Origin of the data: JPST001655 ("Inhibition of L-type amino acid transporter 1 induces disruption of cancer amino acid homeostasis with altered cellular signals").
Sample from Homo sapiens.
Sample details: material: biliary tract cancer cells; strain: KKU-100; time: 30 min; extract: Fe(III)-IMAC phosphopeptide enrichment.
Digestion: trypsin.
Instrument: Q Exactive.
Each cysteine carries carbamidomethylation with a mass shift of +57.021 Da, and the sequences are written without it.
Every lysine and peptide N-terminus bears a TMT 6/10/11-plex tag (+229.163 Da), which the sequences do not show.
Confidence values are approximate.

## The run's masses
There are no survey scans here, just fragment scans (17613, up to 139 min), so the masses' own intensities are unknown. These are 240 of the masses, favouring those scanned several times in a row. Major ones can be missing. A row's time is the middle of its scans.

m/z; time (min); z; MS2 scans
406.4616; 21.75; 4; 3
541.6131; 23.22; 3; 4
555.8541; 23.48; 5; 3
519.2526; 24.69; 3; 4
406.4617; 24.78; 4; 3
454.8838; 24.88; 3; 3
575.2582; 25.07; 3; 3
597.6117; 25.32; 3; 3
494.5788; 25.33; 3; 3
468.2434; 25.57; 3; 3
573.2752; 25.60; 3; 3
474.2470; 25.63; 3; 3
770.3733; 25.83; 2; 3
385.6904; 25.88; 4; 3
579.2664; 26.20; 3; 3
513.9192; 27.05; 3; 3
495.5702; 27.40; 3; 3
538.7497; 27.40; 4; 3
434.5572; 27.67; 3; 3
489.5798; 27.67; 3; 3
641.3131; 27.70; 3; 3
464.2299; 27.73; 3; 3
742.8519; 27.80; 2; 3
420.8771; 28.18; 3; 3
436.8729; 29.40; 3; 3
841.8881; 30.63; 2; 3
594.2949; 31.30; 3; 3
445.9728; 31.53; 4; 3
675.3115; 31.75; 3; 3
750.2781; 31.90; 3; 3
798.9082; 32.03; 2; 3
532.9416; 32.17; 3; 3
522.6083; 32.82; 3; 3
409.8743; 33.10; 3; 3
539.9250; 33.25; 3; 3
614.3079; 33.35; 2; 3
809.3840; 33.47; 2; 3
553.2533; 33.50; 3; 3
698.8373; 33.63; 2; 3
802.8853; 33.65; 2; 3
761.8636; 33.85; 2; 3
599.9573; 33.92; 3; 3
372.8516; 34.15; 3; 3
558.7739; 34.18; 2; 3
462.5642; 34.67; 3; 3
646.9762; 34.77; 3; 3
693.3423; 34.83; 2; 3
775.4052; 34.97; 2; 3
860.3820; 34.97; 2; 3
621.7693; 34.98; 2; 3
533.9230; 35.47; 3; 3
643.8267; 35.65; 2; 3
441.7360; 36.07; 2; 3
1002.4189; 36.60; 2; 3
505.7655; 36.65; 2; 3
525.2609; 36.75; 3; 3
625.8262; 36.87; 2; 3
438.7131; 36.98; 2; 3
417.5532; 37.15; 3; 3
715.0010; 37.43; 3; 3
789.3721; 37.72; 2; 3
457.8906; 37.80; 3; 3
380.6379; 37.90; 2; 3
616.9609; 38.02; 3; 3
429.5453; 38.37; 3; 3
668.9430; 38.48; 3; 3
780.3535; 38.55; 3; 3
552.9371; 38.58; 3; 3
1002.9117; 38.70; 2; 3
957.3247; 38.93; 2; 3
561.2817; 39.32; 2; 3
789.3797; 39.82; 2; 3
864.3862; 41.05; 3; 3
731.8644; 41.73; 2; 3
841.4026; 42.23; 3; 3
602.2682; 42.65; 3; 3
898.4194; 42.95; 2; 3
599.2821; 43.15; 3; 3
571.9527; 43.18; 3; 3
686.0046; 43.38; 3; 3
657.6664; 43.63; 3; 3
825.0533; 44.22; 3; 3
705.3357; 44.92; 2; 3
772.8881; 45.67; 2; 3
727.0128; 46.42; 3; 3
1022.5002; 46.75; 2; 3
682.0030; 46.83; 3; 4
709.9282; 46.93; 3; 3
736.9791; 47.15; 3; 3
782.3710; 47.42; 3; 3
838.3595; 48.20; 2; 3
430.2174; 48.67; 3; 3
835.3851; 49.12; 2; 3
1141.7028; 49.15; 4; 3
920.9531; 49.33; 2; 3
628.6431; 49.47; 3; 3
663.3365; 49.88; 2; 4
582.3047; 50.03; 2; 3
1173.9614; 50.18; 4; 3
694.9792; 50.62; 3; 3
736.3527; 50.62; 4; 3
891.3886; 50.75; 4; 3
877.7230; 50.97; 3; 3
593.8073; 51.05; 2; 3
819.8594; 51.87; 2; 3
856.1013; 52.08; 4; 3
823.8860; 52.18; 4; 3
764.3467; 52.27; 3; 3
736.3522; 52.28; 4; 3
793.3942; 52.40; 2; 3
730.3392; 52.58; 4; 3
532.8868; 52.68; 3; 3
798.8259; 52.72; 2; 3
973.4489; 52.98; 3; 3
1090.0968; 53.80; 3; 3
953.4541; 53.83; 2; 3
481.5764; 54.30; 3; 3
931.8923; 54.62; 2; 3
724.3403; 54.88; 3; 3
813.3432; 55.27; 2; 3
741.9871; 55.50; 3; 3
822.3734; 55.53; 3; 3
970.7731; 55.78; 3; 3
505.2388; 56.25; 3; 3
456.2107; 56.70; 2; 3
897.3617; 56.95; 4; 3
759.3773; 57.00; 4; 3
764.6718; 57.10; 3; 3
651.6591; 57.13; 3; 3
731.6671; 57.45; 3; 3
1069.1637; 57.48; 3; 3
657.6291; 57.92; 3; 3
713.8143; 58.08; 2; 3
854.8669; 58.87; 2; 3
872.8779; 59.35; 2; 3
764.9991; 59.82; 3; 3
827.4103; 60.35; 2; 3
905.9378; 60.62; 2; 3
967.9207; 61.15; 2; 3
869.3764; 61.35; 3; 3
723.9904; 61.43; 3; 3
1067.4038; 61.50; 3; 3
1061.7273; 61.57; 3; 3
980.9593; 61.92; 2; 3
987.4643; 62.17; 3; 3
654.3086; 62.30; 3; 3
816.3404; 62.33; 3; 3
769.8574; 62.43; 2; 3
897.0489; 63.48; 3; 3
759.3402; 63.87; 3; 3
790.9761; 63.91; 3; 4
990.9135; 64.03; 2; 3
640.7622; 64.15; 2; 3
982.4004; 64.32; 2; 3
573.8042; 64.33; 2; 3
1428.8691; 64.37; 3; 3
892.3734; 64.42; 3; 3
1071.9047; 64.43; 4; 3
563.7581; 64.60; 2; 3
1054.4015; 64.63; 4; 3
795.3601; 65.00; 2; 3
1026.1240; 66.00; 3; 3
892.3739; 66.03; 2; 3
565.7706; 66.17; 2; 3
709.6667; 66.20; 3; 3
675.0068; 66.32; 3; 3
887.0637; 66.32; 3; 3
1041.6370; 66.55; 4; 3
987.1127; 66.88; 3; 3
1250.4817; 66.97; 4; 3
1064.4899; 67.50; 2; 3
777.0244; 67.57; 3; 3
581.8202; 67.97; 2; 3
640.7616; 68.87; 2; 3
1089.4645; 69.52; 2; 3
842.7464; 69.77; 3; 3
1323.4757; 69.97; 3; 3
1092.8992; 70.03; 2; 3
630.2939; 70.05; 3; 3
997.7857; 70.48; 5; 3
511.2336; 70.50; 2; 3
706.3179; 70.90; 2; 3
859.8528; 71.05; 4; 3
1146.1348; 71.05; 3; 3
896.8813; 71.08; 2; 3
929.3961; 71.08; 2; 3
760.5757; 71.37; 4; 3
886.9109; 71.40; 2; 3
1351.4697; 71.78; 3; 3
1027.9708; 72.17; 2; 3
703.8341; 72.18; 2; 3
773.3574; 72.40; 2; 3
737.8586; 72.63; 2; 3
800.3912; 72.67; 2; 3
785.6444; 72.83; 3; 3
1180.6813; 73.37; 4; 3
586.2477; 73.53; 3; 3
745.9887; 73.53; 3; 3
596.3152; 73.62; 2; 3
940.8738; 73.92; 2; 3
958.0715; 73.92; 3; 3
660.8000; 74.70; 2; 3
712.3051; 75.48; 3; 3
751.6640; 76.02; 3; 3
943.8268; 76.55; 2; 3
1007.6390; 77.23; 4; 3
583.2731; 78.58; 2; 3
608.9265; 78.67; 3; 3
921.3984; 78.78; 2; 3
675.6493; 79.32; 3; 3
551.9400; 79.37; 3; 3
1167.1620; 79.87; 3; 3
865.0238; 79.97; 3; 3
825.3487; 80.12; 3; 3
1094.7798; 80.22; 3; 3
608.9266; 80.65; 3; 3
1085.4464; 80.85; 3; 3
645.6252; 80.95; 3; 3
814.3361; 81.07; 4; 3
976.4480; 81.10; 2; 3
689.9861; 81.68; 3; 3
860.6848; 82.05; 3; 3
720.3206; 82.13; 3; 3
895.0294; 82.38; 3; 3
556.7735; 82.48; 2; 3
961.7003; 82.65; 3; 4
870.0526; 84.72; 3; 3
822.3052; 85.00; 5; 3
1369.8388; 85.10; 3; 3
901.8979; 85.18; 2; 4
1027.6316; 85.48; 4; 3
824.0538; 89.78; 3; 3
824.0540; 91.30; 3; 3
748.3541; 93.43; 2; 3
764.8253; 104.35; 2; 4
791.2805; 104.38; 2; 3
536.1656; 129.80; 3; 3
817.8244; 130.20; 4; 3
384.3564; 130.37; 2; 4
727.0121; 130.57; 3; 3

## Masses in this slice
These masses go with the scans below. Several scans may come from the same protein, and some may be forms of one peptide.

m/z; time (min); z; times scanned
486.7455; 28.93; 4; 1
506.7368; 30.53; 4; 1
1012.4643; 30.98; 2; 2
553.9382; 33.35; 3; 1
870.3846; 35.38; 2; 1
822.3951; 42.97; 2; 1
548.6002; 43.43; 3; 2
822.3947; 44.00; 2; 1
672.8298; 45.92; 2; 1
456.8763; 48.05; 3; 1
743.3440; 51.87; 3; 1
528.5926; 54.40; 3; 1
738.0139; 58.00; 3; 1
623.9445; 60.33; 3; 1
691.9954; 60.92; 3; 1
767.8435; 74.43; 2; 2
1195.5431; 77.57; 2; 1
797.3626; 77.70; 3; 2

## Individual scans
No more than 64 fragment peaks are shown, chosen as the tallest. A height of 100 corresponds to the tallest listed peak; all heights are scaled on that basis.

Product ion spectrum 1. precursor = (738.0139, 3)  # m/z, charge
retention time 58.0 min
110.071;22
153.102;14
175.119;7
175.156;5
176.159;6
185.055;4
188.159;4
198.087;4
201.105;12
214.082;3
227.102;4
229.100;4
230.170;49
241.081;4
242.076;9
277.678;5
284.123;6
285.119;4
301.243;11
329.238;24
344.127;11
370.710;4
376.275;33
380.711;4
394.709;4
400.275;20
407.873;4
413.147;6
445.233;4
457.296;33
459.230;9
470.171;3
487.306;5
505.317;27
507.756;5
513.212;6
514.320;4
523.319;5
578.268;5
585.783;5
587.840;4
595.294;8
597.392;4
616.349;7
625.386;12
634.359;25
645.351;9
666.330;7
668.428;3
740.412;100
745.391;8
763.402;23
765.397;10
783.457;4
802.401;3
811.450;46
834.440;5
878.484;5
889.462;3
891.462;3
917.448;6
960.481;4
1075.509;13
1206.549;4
Identified fragments:
ion	m/z
y1 +K	376.275
y2 +E	505.317
y3 +E	634.359
y4 +E	763.402
y5 +A	834.440
y6 +G	891.462
b1 +V	329.238
b2 +A	400.275
b3 +G	457.296
b5 +PA	625.386
b6 +D	740.412
b7 +A	811.450
y2-H2O	487.306
y3-H2O	616.349
y4-H2O	745.391
y7-H3PO4	960.481
y8-H3PO4	1075.509
y9-H3PO4	1206.549
a1	301.243
a5	597.392
a7	783.457
internal PM-CO	201.105
internal PM	229.100
internal PAD	284.123
internal PMD	344.127
tag ion	230.170
Match: VAGPADAPMDS[Phospho]GAEEEK (99%)
Source protein: Histone-lysine N-methyltransferase, H3 lysine-79 specific (DOT1L, Q8TEK3)

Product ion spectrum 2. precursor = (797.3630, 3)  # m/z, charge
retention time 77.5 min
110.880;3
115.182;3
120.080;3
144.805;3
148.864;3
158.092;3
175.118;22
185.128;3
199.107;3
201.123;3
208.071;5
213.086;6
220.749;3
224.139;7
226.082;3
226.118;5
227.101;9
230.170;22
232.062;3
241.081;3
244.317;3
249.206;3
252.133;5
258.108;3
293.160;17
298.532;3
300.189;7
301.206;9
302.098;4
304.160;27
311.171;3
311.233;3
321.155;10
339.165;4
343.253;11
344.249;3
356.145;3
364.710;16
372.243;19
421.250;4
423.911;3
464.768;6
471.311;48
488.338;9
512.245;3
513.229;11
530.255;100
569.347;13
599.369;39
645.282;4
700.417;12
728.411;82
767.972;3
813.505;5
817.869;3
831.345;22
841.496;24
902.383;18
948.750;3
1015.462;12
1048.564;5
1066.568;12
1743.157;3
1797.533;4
Identified fragments:
ion	m/z
y1 +R	175.118
y2 +E	304.160
y4 +PE	530.255
y5 +D	645.282
y7 +GE	831.345
y8 +A	902.383
y9 +L	1015.462
b1 +A	301.206
b2 +A	372.243
b3 +V	471.311
b4 +Q	599.369
b5 +E	728.411
b6 +L	841.496
y1-NH3	158.092
y4-H2O	512.245
y4-NH3	513.229
a2	344.249
a5	700.417
a6	813.505
internal LA	185.128
internal PE-CO	199.107
internal LS	201.123
internal DP	213.086
internal PE	227.101
internal QE	258.108
internal GED	302.098
internal PEE	356.145
tag ion	230.170
Match: AAVQELSS[Phospho]S[Phospho]ILAGEDPEER (80%) / AAVQELS[Phospho]SS[Phospho]ILAGEDPEER (10%) / AAVQELS[Phospho]S[Phospho]SILAGEDPEER (10%)
The peaks do not settle the modification site.
Source protein: Presenilin-1 (PSEN1, P49768)

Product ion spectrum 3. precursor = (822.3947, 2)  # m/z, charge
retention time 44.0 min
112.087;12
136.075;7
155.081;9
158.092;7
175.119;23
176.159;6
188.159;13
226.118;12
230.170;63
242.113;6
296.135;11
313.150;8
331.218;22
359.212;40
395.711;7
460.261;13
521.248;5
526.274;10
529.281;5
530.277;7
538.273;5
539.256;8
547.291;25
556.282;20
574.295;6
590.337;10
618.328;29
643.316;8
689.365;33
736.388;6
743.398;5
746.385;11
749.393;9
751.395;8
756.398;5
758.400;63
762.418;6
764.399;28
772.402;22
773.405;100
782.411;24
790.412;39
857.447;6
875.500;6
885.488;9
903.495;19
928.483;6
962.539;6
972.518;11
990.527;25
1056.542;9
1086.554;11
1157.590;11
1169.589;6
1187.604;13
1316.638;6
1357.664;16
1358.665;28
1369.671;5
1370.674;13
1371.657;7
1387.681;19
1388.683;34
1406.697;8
Identified fragments:
ion	m/z
y1 +R	175.119
b1 +E	359.212
b2 +T	460.261
b3 +S	547.291
b4 +A	618.328
b5 +A	689.365
b6 +T	790.412
b7 +L	903.495
b8 +S	990.527
y1-NH3	158.092
y6-H3PO4	556.282
y7-H3PO4	643.316
y8-H3PO4	756.398
y9-H3PO4	857.447
y10-H3PO4	928.483
y12-H3PO4	1086.554
y13-H3PO4	1187.604
b3-H2O	529.281
b6-H2O	772.402
b7-H2O	885.488
b8-H2O	972.518
a1	331.218
a4	590.337
a6	762.418
a7	875.500
a8	962.539
parent-H3PO4++	773.405
internal PG	155.081
internal PGA	226.118
internal SPG	242.113
internal SPGA	313.150
R-NH3 immonium	112.087
tag ion	230.170
Match: ETSAATLSPGASS[Phospho]R (55%) / ETSAATLSPGAS[Phospho]SR (35%) / ETSAATLS[Phospho]PGASSR (10%)
The peaks do not settle the modification site.
Source protein: Testis-expressed protein 264 (TEX264, Q9Y6I9)

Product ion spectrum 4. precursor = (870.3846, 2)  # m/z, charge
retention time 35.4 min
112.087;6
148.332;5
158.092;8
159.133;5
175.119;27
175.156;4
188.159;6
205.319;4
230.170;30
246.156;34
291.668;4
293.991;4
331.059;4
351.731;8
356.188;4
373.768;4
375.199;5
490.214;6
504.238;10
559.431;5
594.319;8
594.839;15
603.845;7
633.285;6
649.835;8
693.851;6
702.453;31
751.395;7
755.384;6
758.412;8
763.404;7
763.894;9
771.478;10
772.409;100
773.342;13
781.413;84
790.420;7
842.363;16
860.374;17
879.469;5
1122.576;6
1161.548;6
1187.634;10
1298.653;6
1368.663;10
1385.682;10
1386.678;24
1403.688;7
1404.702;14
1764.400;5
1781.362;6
Identified fragments:
ion	m/z
y1 +R	175.119
y2 +A	246.156
y3 +E	375.199
y4 +E	504.238
y5 +E	633.285
b2 +KD	702.453
y1-NH3	158.092
y7-H3PO4	773.342
b3-H3PO4	771.478
a1	559.431
R-NH3 immonium	112.087
tag ion	230.170
Match: KDS[Phospho]AS[Phospho]EEEAR (99%)
Source protein: Cell growth-regulating nucleolar protein (LYAR, Q9NX58)

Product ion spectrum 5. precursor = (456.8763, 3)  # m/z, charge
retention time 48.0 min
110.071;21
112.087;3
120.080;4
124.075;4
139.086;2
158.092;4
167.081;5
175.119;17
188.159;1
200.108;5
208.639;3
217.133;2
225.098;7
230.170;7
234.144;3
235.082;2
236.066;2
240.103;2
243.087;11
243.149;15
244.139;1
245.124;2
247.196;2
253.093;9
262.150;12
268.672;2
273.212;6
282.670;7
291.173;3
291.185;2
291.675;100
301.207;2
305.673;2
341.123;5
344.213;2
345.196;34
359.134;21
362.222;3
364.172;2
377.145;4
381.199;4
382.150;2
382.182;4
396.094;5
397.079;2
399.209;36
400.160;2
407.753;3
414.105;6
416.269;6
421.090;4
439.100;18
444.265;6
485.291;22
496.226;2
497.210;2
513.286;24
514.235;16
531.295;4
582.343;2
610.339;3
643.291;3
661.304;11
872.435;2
Identified fragments:
ion	m/z
y1 +R	175.119
y2 +S	262.150
y3 +H	399.209
y3++	200.108
y4 +D	514.235
y5 +F	661.304
b1 +D	345.196
b2 +V	444.265
y1-NH3	158.092
y2-H2O	244.139
y2-NH3	245.124
y3-H2O	381.199
y3-NH3	382.182
y4-H2O	496.226
y4-NH3	497.210
y5-H2O	643.291
b3-H3PO4	513.286
b4-H3PO4	610.339
b6-H3PO4	872.435
a2	416.269
internal HS	225.098
internal DH	253.093
internal FDH	400.160
H immonium	110.071
R-NH3 immonium	112.087
F immonium	120.080
tag ion	230.170
Match: DVS[Phospho]PFDHSR (99%)
Source protein: Tyrosine-protein phosphatase non-receptor type 1 (PTPN1, P18031)

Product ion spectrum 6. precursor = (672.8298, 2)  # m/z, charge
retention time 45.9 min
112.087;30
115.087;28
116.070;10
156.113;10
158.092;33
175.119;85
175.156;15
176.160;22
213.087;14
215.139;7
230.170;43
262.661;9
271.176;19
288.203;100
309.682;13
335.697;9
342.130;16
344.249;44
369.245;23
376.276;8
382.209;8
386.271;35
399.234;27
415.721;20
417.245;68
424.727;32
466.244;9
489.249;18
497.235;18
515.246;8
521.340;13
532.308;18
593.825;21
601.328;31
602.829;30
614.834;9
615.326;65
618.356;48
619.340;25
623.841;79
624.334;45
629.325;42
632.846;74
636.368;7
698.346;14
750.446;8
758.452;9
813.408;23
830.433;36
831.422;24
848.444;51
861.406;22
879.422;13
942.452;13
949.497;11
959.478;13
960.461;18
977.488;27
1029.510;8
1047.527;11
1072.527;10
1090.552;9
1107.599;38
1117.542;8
Identified fragments:
ion	m/z
y1 +R	175.119
y2 +L	288.203
y3 +E	417.245
y5 +PD	629.325
b1 +R	386.271
y1-NH3	158.092
y2-NH3	271.176
y3-H2O	399.234
y4-NH3	515.246
y6-H3PO4	698.346
y7-H3PO4	861.406
b2-NH3	532.308
b3-H3PO4	618.356
b5-H3PO4	830.433
b5-H3PO4++	415.721
b6-H3PO4	959.478
a2	521.340
parent-H3PO4++	623.841
internal PD	213.087
internal PDE	342.130
R-NH3 immonium	112.087
tag ion	230.170
Match: RYS[Phospho]PDELR (99%)
Source protein: PHD finger protein 10 (PHF10, Q8WUB8)

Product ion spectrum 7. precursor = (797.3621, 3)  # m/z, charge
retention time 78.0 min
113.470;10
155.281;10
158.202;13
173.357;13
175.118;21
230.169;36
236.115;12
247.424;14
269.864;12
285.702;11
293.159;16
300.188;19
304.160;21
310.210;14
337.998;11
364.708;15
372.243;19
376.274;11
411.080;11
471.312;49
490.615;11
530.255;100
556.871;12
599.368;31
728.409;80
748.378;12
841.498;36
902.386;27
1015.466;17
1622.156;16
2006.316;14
Identified fragments:
ion	m/z
y1 +R	175.118
y2 +E	304.160
y4 +PE	530.255
y8	902.386
y9 +L	1015.466
b2 +AA	372.243
b3 +V	471.312
b4 +Q	599.368
b5 +E	728.409
b6 +L	841.498
tag ion	230.169
Match: AAVQELSS[Phospho]S[Phospho]ILAGEDPEER (55%) / AAVQELS[Phospho]S[Phospho]SILAGEDPEER (20%) / AAVQELS[Phospho]SS[Phospho]ILAGEDPEER (20%)
The peaks do not settle the modification site.
Source protein: Presenilin-1 (PSEN1, P49768)

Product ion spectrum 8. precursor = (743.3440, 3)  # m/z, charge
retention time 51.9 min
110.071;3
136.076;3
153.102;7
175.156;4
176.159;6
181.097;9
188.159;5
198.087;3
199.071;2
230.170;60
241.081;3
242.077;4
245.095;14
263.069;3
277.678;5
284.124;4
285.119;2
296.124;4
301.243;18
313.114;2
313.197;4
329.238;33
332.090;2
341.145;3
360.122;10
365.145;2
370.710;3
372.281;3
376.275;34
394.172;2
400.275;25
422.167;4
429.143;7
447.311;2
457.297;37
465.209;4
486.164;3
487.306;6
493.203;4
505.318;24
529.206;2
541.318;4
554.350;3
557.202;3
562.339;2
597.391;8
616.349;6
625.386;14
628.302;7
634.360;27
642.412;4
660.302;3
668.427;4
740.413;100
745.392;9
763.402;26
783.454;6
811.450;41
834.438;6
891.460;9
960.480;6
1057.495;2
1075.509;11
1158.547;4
Compared with scan 1, this peptide measures about 15.99 Da heavier. Recurring here: scan 1's b6, b7, y1, y2, y3, y4, y5 and y6.
Identified fragments:
ion	m/z
y1 +K	376.275
y2 +E	505.318
y3 +E	634.360
y4 +E	763.402
y5 +A	834.438
y6 +G	891.460
b1 +V	329.238
b2 +A	400.275
b3 +G	457.297
b4 +P	554.350
b5 +A	625.386
b6 +D	740.413
b7 +A	811.450
y2-H2O	487.306
y3-H2O	616.349
y4-H2O	745.392
y7-H3PO4	960.480
y8-H3PO4	1075.509
y10-H3PO4++	660.302
a1	301.243
a2	372.281
a5	597.391
a7	783.454
internal PM[Oxidation]	245.095
internal M[Oxidation]D	263.069
internal PAD	284.124
internal GPAD	341.145
internal PM[Oxidation]D	360.122
tag ion	230.170
Match: VAGPADAPM[Oxidation]DS[Phospho]GAEEEK (99%)
Source protein: Histone-lysine N-methyltransferase, H3 lysine-79 specific (DOT1L, Q8TEK3)

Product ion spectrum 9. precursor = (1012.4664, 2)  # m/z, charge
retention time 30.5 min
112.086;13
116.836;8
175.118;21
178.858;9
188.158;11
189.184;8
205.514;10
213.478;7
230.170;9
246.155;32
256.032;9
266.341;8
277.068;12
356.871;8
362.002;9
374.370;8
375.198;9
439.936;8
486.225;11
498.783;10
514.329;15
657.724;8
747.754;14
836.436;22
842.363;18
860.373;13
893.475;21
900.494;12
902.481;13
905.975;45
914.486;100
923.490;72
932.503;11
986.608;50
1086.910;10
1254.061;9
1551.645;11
Against scan 4, the neutral mass is about 284.16 Da heavier. Recurring here: that scan's y1, y2 and y3. Moved by the same mass: scan 4's b2 to 986.608 (b4 here).
Identified fragments:
ion	m/z
y1 +R	175.118
y2 +A	246.155
y3 +E	375.198
b2 +QR	514.329
b4 +KD	986.608
y4-H2O	486.225
R-NH3 immonium	112.086
tag ion	230.170
Match: QRKDS[Phospho]AS[Phospho]EEEAR (90%)
Source protein: Cell growth-regulating nucleolar protein (LYAR, Q9NX58)

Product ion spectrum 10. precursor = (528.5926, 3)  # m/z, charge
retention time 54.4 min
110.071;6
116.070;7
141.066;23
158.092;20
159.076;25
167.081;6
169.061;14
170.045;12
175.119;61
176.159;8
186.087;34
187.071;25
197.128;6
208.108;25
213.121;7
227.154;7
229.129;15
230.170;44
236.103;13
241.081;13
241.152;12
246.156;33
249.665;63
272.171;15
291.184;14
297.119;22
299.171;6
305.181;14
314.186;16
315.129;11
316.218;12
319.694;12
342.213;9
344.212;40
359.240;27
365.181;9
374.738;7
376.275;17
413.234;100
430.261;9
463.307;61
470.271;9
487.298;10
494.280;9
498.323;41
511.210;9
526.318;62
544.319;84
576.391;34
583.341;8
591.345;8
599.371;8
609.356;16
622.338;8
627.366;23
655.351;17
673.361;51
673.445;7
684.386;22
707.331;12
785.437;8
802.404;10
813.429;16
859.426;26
Identified fragments:
ion	m/z
y1 +R	175.119
y2 +A	246.156
y3 +L	359.240
y4 +Q	487.298
y5 +G	544.319
y6 +E	673.361
y7 +E	802.404
y8 +G	859.426
b1 +N	344.212
b2 +S[Phospho]	511.210
y1-NH3	158.092
y2-NH3	229.129
y3-NH3	342.213
y4-NH3	470.271
y6-H2O	655.351
b2-H3PO4	413.234
b3-H3PO4	526.318
b4-H3PO4	627.366
b4-H2O	707.331
b5-H3PO4	684.386
b6-H3PO4	813.429
a1	316.218
internal TG-H2O	141.066
internal TG	159.076
internal GE-H2O	169.061
internal GQ	186.087
internal GE	187.071
internal EGQ-H2O	297.119
internal GQL	299.171
internal EGQ	315.129
tag ion	230.170
Match: NS[Phospho]LTGEEGQLAR (99%)
Source protein: Sphingosine-1-phosphate phosphatase 1 (SGPP1, Q9BX95)

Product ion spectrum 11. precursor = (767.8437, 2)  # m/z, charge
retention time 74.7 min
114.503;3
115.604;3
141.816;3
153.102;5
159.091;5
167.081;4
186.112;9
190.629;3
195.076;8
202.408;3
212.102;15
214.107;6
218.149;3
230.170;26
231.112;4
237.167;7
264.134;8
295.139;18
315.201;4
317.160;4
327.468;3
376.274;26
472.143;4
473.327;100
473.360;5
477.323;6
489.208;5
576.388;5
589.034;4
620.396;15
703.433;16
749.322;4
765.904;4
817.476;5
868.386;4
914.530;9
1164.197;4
Identified fragments:
ion	m/z
y1 +K	376.274
y2 +P	473.327
y3 +F	620.396
y5-H3PO4	817.476
tag ion	230.170
Match: Y[Phospho]M[Oxidation]S[Phospho]QFPK (99%)
Source protein: Polypeptide N-acetylgalactosaminyltransferase 5 (GALNT5, Q7Z7M9)

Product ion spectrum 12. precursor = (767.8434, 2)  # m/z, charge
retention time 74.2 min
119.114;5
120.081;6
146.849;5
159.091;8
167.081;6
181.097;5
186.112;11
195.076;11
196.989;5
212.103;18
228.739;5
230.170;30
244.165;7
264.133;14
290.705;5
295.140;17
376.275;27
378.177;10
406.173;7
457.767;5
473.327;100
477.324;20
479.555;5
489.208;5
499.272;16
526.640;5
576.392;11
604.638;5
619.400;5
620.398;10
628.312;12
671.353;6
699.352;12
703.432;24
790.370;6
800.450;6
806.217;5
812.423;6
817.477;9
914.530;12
Same precursor as scan 11. Recurring here: that scan's y1, y2 and y3.
Identified fragments:
ion	m/z
y1 +K	376.275
y2 +P	473.327
y3 +F	620.398
y5-H3PO4	817.477
F immonium	120.081
tag ion	230.170
Match: Y[Phospho]M[Oxidation]S[Phospho]QFPK (99%)
Source protein: Polypeptide N-acetylgalactosaminyltransferase 5 (GALNT5, Q7Z7M9)

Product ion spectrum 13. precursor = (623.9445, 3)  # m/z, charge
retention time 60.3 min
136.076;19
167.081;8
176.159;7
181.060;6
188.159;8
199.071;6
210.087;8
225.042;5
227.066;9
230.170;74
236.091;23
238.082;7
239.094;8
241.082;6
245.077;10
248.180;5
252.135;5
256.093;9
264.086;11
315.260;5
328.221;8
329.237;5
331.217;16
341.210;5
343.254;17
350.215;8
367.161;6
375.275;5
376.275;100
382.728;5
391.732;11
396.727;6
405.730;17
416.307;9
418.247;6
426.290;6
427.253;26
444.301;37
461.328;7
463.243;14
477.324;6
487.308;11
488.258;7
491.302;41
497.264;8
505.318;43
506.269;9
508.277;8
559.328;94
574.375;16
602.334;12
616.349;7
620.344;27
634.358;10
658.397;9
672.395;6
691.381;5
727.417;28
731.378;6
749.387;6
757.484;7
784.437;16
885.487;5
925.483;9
Identified fragments:
ion	m/z
y1 +K	376.275
y2 +D	491.302
y3 +E	620.344
y4 +E	749.387
b1 +T	331.217
b2 +L	444.301
b3 +D	559.328
b4 +V	658.397
y3-H2O	602.334
y4-H2O	731.378
b2-H2O	426.290
b5-H3PO4	727.417
a2	416.307
internal DE-H2O	227.066
internal DE	245.077
tag ion	230.170
Match: TLDVS[Phospho]T[Phospho]DEEDK (99%)
Source protein: Intron Large complex component GCFC2 (GCFC2, P16383)

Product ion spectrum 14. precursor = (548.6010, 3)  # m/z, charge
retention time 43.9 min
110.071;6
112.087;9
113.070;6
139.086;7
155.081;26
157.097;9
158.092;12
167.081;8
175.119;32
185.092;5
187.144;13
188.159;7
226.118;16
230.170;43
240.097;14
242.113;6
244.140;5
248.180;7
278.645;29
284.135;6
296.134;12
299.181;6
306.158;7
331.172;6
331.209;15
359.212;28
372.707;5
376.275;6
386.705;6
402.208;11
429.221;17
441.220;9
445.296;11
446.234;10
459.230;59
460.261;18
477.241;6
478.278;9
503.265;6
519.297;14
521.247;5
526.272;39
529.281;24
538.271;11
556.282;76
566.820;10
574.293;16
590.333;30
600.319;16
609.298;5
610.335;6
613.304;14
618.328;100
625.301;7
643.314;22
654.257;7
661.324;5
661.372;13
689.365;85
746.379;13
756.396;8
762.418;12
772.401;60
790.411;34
Identified fragments:
ion	m/z
y1 +R	175.119
y6	654.257
b1 +E	359.212
b2 +T	460.261
b4 +SA	618.328
b5 +A	689.365
b6 +T	790.411
y1-NH3	158.092
y2-H3PO4	244.140
y3-H3PO4	331.172
y4-H3PO4	402.208
y5-H3PO4	459.230
y6-H3PO4	556.282
y6-H3PO4++	278.645
y7-H3PO4	643.314
y8-H3PO4	756.396
b3-H2O	529.281
b4-H2O	600.319
b6-H2O	772.401
a3	519.297
a4	590.333
a5	661.372
a6	762.418
internal PG	155.081
internal SP-CO	157.097
internal SP-H2O	167.081
internal SP	185.092
internal PGA	226.118
internal SPG	242.113
R-NH3 immonium	112.087
tag ion	230.170
Match: ETSAATLSPGASS[Phospho]R (85%) / ETSAATLSPGAS[Phospho]SR (10%)
The peaks do not settle the modification site.
Source protein: Testis-expressed protein 264 (TEX264, Q9Y6I9)

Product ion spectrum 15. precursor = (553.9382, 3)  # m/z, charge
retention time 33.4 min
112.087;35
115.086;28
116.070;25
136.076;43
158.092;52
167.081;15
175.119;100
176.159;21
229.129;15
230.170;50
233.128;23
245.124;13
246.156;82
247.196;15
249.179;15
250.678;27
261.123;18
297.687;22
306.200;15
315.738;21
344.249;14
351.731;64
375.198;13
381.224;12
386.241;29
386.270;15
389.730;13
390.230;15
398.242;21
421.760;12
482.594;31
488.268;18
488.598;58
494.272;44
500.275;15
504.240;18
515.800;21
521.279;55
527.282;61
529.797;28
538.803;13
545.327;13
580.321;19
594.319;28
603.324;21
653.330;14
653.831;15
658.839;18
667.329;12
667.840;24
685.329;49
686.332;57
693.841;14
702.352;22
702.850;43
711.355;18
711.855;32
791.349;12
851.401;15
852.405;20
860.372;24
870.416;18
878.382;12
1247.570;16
Compared with scan 4, the neutral mass is about 79.96 Da lighter. The peaks in common include scan 4's y1, y2, y3 and y4.
Identified fragments:
ion	m/z
y1 +R	175.119
y2 +A	246.156
y3 +E	375.198
y4 +E	504.240
y7 +ASE	791.349
b2++ +KD	351.731
y1-NH3	158.092
y2-NH3	229.129
y8-H3PO4	860.372
b3-H3PO4++	386.241
b4-H3PO4++	421.760
b6-H3PO4++	529.797
b7-H3PO4++	594.319
b8-H3PO4++	658.839
parent-H3PO4+++	521.279
R-NH3 immonium	112.087
tag ion	230.170
Match: KDS[Phospho]ASEEEAR (99%)
Source protein: Cell growth-regulating nucleolar protein (LYAR, Q9NX58)

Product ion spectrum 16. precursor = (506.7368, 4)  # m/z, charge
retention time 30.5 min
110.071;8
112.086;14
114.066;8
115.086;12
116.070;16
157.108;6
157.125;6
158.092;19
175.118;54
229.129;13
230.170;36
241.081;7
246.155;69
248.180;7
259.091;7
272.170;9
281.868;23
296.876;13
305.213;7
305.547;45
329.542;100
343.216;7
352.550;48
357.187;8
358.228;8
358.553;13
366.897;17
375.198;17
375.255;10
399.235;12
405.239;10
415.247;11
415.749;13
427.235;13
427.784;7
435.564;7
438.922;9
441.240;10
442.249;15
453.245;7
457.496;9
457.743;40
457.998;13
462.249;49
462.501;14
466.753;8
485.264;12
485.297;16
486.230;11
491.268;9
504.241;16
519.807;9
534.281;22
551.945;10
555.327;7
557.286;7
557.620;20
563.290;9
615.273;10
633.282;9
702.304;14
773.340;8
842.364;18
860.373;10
Same neutral mass as scan 9, at another charge and at about the same time. Recurring here: scan 9's y1, y2 and y3.
Identified fragments:
ion	m/z
y1 +R	175.118
y2 +A	246.155
y3 +E	375.198
y4 +E	504.241
y5 +E	633.282
b1 +Q	358.228
b4+++ +RKD	329.542
y1-H2O	157.108
y1-NH3	158.092
y2-NH3	229.129
y3-H2O	357.187
y4-H2O	486.230
y5-H2O	615.273
y6-H3PO4	702.304
y7-H3PO4	773.340
b3-NH3++	427.784
b4-NH3++	485.297
R-NH3 immonium	112.086
tag ion	230.170
Match: QRKDS[Phospho]AS[Phospho]EEEAR (99%)
Source protein: Cell growth-regulating nucleolar protein (LYAR, Q9NX58)

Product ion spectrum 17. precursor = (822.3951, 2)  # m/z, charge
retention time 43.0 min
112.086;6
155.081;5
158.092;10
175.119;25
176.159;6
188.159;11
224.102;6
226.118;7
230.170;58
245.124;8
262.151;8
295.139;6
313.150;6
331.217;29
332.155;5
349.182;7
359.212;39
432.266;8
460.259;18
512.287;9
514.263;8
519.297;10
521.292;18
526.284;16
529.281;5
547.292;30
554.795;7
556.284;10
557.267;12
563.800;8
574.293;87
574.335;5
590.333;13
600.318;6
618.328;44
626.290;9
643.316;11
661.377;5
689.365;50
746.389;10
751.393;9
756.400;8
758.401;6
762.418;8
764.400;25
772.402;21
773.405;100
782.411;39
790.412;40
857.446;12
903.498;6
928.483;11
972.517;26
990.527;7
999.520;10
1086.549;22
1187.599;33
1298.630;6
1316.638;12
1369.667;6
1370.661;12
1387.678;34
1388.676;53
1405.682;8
Same neutral mass as scan 14, in a different charge state. A modification may sit on another residue here, which would move the fragments between the two sites. Shared peaks include that scan's b1, b2, b4, b5, b6 and y1.
Identified fragments:
ion	m/z
y1 +R	175.119
y2 +S	262.151
y3 +S	349.182
y6 +PGA	574.293
b1 +E	359.212
b2 +T	460.259
b3 +S	547.292
b4 +A	618.328
b5 +A	689.365
b6 +T	790.412
b7 +L	903.498
y1-NH3	158.092
y2-NH3	245.124
y3-NH3	332.155
y6-H2O	556.284
y6-NH3	557.267
y7-H3PO4	643.316
y8-H3PO4	756.400
y9-H3PO4	857.446
y10-H3PO4	928.483
y11-H3PO4	999.520
y12-H3PO4	1086.549
y13-H3PO4	1187.599
b3-H2O	529.281
b4-H2O	600.318
b6-H2O	772.402
b8-H3PO4	972.517
a1	331.217
a2	432.266
a3	519.297
a4	590.333
a6	762.418
parent-H3PO4++	773.405
internal PG	155.081
internal PGA	226.118
internal PGAS	313.150
R-NH3 immonium	112.086
tag ion	230.170
Match: ETSAATLS[Phospho]PGASSR (99%)
Source protein: Testis-expressed protein 264 (TEX264, Q9Y6I9)

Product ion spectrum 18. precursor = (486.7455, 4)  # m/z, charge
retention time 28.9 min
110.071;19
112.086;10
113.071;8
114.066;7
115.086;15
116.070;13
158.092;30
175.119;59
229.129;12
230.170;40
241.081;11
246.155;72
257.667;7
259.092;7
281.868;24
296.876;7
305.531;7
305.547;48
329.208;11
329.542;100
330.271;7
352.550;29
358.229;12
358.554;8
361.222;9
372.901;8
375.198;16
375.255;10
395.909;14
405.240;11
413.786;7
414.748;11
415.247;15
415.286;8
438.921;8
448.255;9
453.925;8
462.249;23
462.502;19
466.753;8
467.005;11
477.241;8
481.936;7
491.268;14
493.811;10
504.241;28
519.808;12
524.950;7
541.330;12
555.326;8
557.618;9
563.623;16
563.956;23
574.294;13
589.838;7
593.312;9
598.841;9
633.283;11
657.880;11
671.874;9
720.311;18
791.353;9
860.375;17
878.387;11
Against scan 16, the neutral mass is about 79.97 Da lighter. Shared peaks include scan 16's b1, b4+++, y1, y2, y3, y4 and y5.
Identified fragments:
ion	m/z
y1 +R	175.119
y2 +A	246.155
y3 +E	375.198
y4 +E	504.241
y5 +E	633.283
y6 +S	720.311
y7 +A	791.353
b1 +Q	358.229
b2++ +R	257.667
b4++ +KD	493.811
b4+++	329.542
y1-NH3	158.092
y2-NH3	229.129
y8-H3PO4	860.375
b8-H3PO4++	671.874
parent-H3PO4++++	462.249
internal EE-H2O	241.081
internal EE	259.092
R-NH3 immonium	112.086
tag ion	230.170
parent-H3PO4++++ M+1	462.502
Match: QRKDS[Phospho]ASEEEAR (95%)
Source protein: Cell growth-regulating nucleolar protein (LYAR, Q9NX58)

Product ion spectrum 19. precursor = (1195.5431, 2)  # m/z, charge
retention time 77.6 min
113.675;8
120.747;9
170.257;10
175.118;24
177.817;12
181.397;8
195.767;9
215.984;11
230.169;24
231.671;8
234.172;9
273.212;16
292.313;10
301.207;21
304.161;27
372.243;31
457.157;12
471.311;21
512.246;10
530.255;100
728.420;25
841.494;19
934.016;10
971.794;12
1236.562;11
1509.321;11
Identified fragments:
ion	m/z
y1 +R	175.118
y2 +E	304.161
y4 +PE	530.255
b1 +A	301.207
b2 +A	372.243
b3 +V	471.311
b6 +QEL	841.494
y4-H2O	512.246
a1	273.212
tag ion	230.169
Match: AAVQELSS[Phospho]S[Phospho]ILAGEDPEER (30%) / AAVQELS[Phospho]S[Phospho]SILAGEDPEER (30%) / AAVQELS[Phospho]SS[Phospho]ILAGEDPEER (25%)
The peaks do not settle the modification site.
Source protein: Presenilin-1 (PSEN1, P49768)

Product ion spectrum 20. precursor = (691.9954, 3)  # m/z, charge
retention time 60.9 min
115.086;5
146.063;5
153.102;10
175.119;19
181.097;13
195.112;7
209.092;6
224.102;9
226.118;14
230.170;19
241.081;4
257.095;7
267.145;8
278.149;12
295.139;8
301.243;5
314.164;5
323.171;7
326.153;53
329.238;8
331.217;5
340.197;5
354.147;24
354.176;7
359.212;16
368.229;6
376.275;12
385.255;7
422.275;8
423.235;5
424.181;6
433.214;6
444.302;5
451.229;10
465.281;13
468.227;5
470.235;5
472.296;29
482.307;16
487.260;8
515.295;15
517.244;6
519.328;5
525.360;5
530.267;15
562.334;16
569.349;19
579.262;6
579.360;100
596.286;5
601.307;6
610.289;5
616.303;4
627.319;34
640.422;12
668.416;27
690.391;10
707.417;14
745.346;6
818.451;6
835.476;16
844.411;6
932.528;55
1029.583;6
Identified fragments:
ion	m/z
y1 +R	175.119
y5	433.214
y6 +P	530.267
y7 +P	627.319
y7++	314.164
b1 +E	359.212
b2 +L	472.296
b3 +P	569.349
b4 +V	668.416
y7-NH3	610.289
a1	331.217
a2	444.302
a4	640.422
tag ion	230.170
Match: ELPVPGS[Phospho]AEEEPPSGGGR (90%)
Source protein: Intron Large complex component GCFC2 (GCFC2, P16383)

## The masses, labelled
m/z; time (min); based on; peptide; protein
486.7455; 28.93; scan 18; QRKDS[Phospho]ASEEEAR; LYAR
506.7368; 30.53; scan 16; QRKDS[Phospho]AS[Phospho]EEEAR; LYAR
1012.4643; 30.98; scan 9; QRKDS[Phospho]AS[Phospho]EEEAR; LYAR
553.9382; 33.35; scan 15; KDS[Phospho]ASEEEAR; LYAR
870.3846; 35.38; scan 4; KDS[Phospho]AS[Phospho]EEEAR; LYAR
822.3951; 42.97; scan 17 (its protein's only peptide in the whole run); ETSAATLS[Phospho]PGASSR; TEX264 (rests on one peptide)
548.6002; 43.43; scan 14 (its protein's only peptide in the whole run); ETSAATLSPGASS[Phospho]R (site uncertain); TEX264 (rests on one peptide)
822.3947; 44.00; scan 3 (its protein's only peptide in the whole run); ETSAATLSPGASS[Phospho]R (site uncertain); TEX264 (rests on one peptide)
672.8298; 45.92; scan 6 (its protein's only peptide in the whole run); RYS[Phospho]PDELR; PHF10 (rests on one peptide)
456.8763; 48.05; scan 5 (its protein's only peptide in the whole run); DVS[Phospho]PFDHSR; PTPN1 (rests on one peptide)
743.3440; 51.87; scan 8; VAGPADAPM[Oxidation]DS[Phospho]GAEEEK; DOT1L
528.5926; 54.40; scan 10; NS[Phospho]LTGEEGQLAR; SGPP1
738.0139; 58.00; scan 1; VAGPADAPMDS[Phospho]GAEEEK; DOT1L
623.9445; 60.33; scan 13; TLDVS[Phospho]T[Phospho]DEEDK; GCFC2
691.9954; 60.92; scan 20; ELPVPGS[Phospho]AEEEPPSGGGR; GCFC2
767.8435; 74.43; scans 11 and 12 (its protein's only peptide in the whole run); Y[Phospho]M[Oxidation]S[Phospho]QFPK; GALNT5 (rests on one peptide)
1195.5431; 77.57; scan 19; AAVQELSS[Phospho]S[Phospho]ILAGEDPEER (site uncertain); PSEN1
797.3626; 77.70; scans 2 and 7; AAVQELSS[Phospho]S[Phospho]ILAGEDPEER (site uncertain); PSEN1

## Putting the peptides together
- Scans 4, 9, 15, 16 and 18: 2 peptides of Cell growth-regulating nucleolar protein (LYAR, Q9NX58). These scans cover residues 254-265 of its 379 residues.
- Scans 13 and 20: 2 peptides of Intron Large complex component GCFC2 (GCFC2, P16383). These scans cover residues 34-51 and 92-102 of its 781 residues.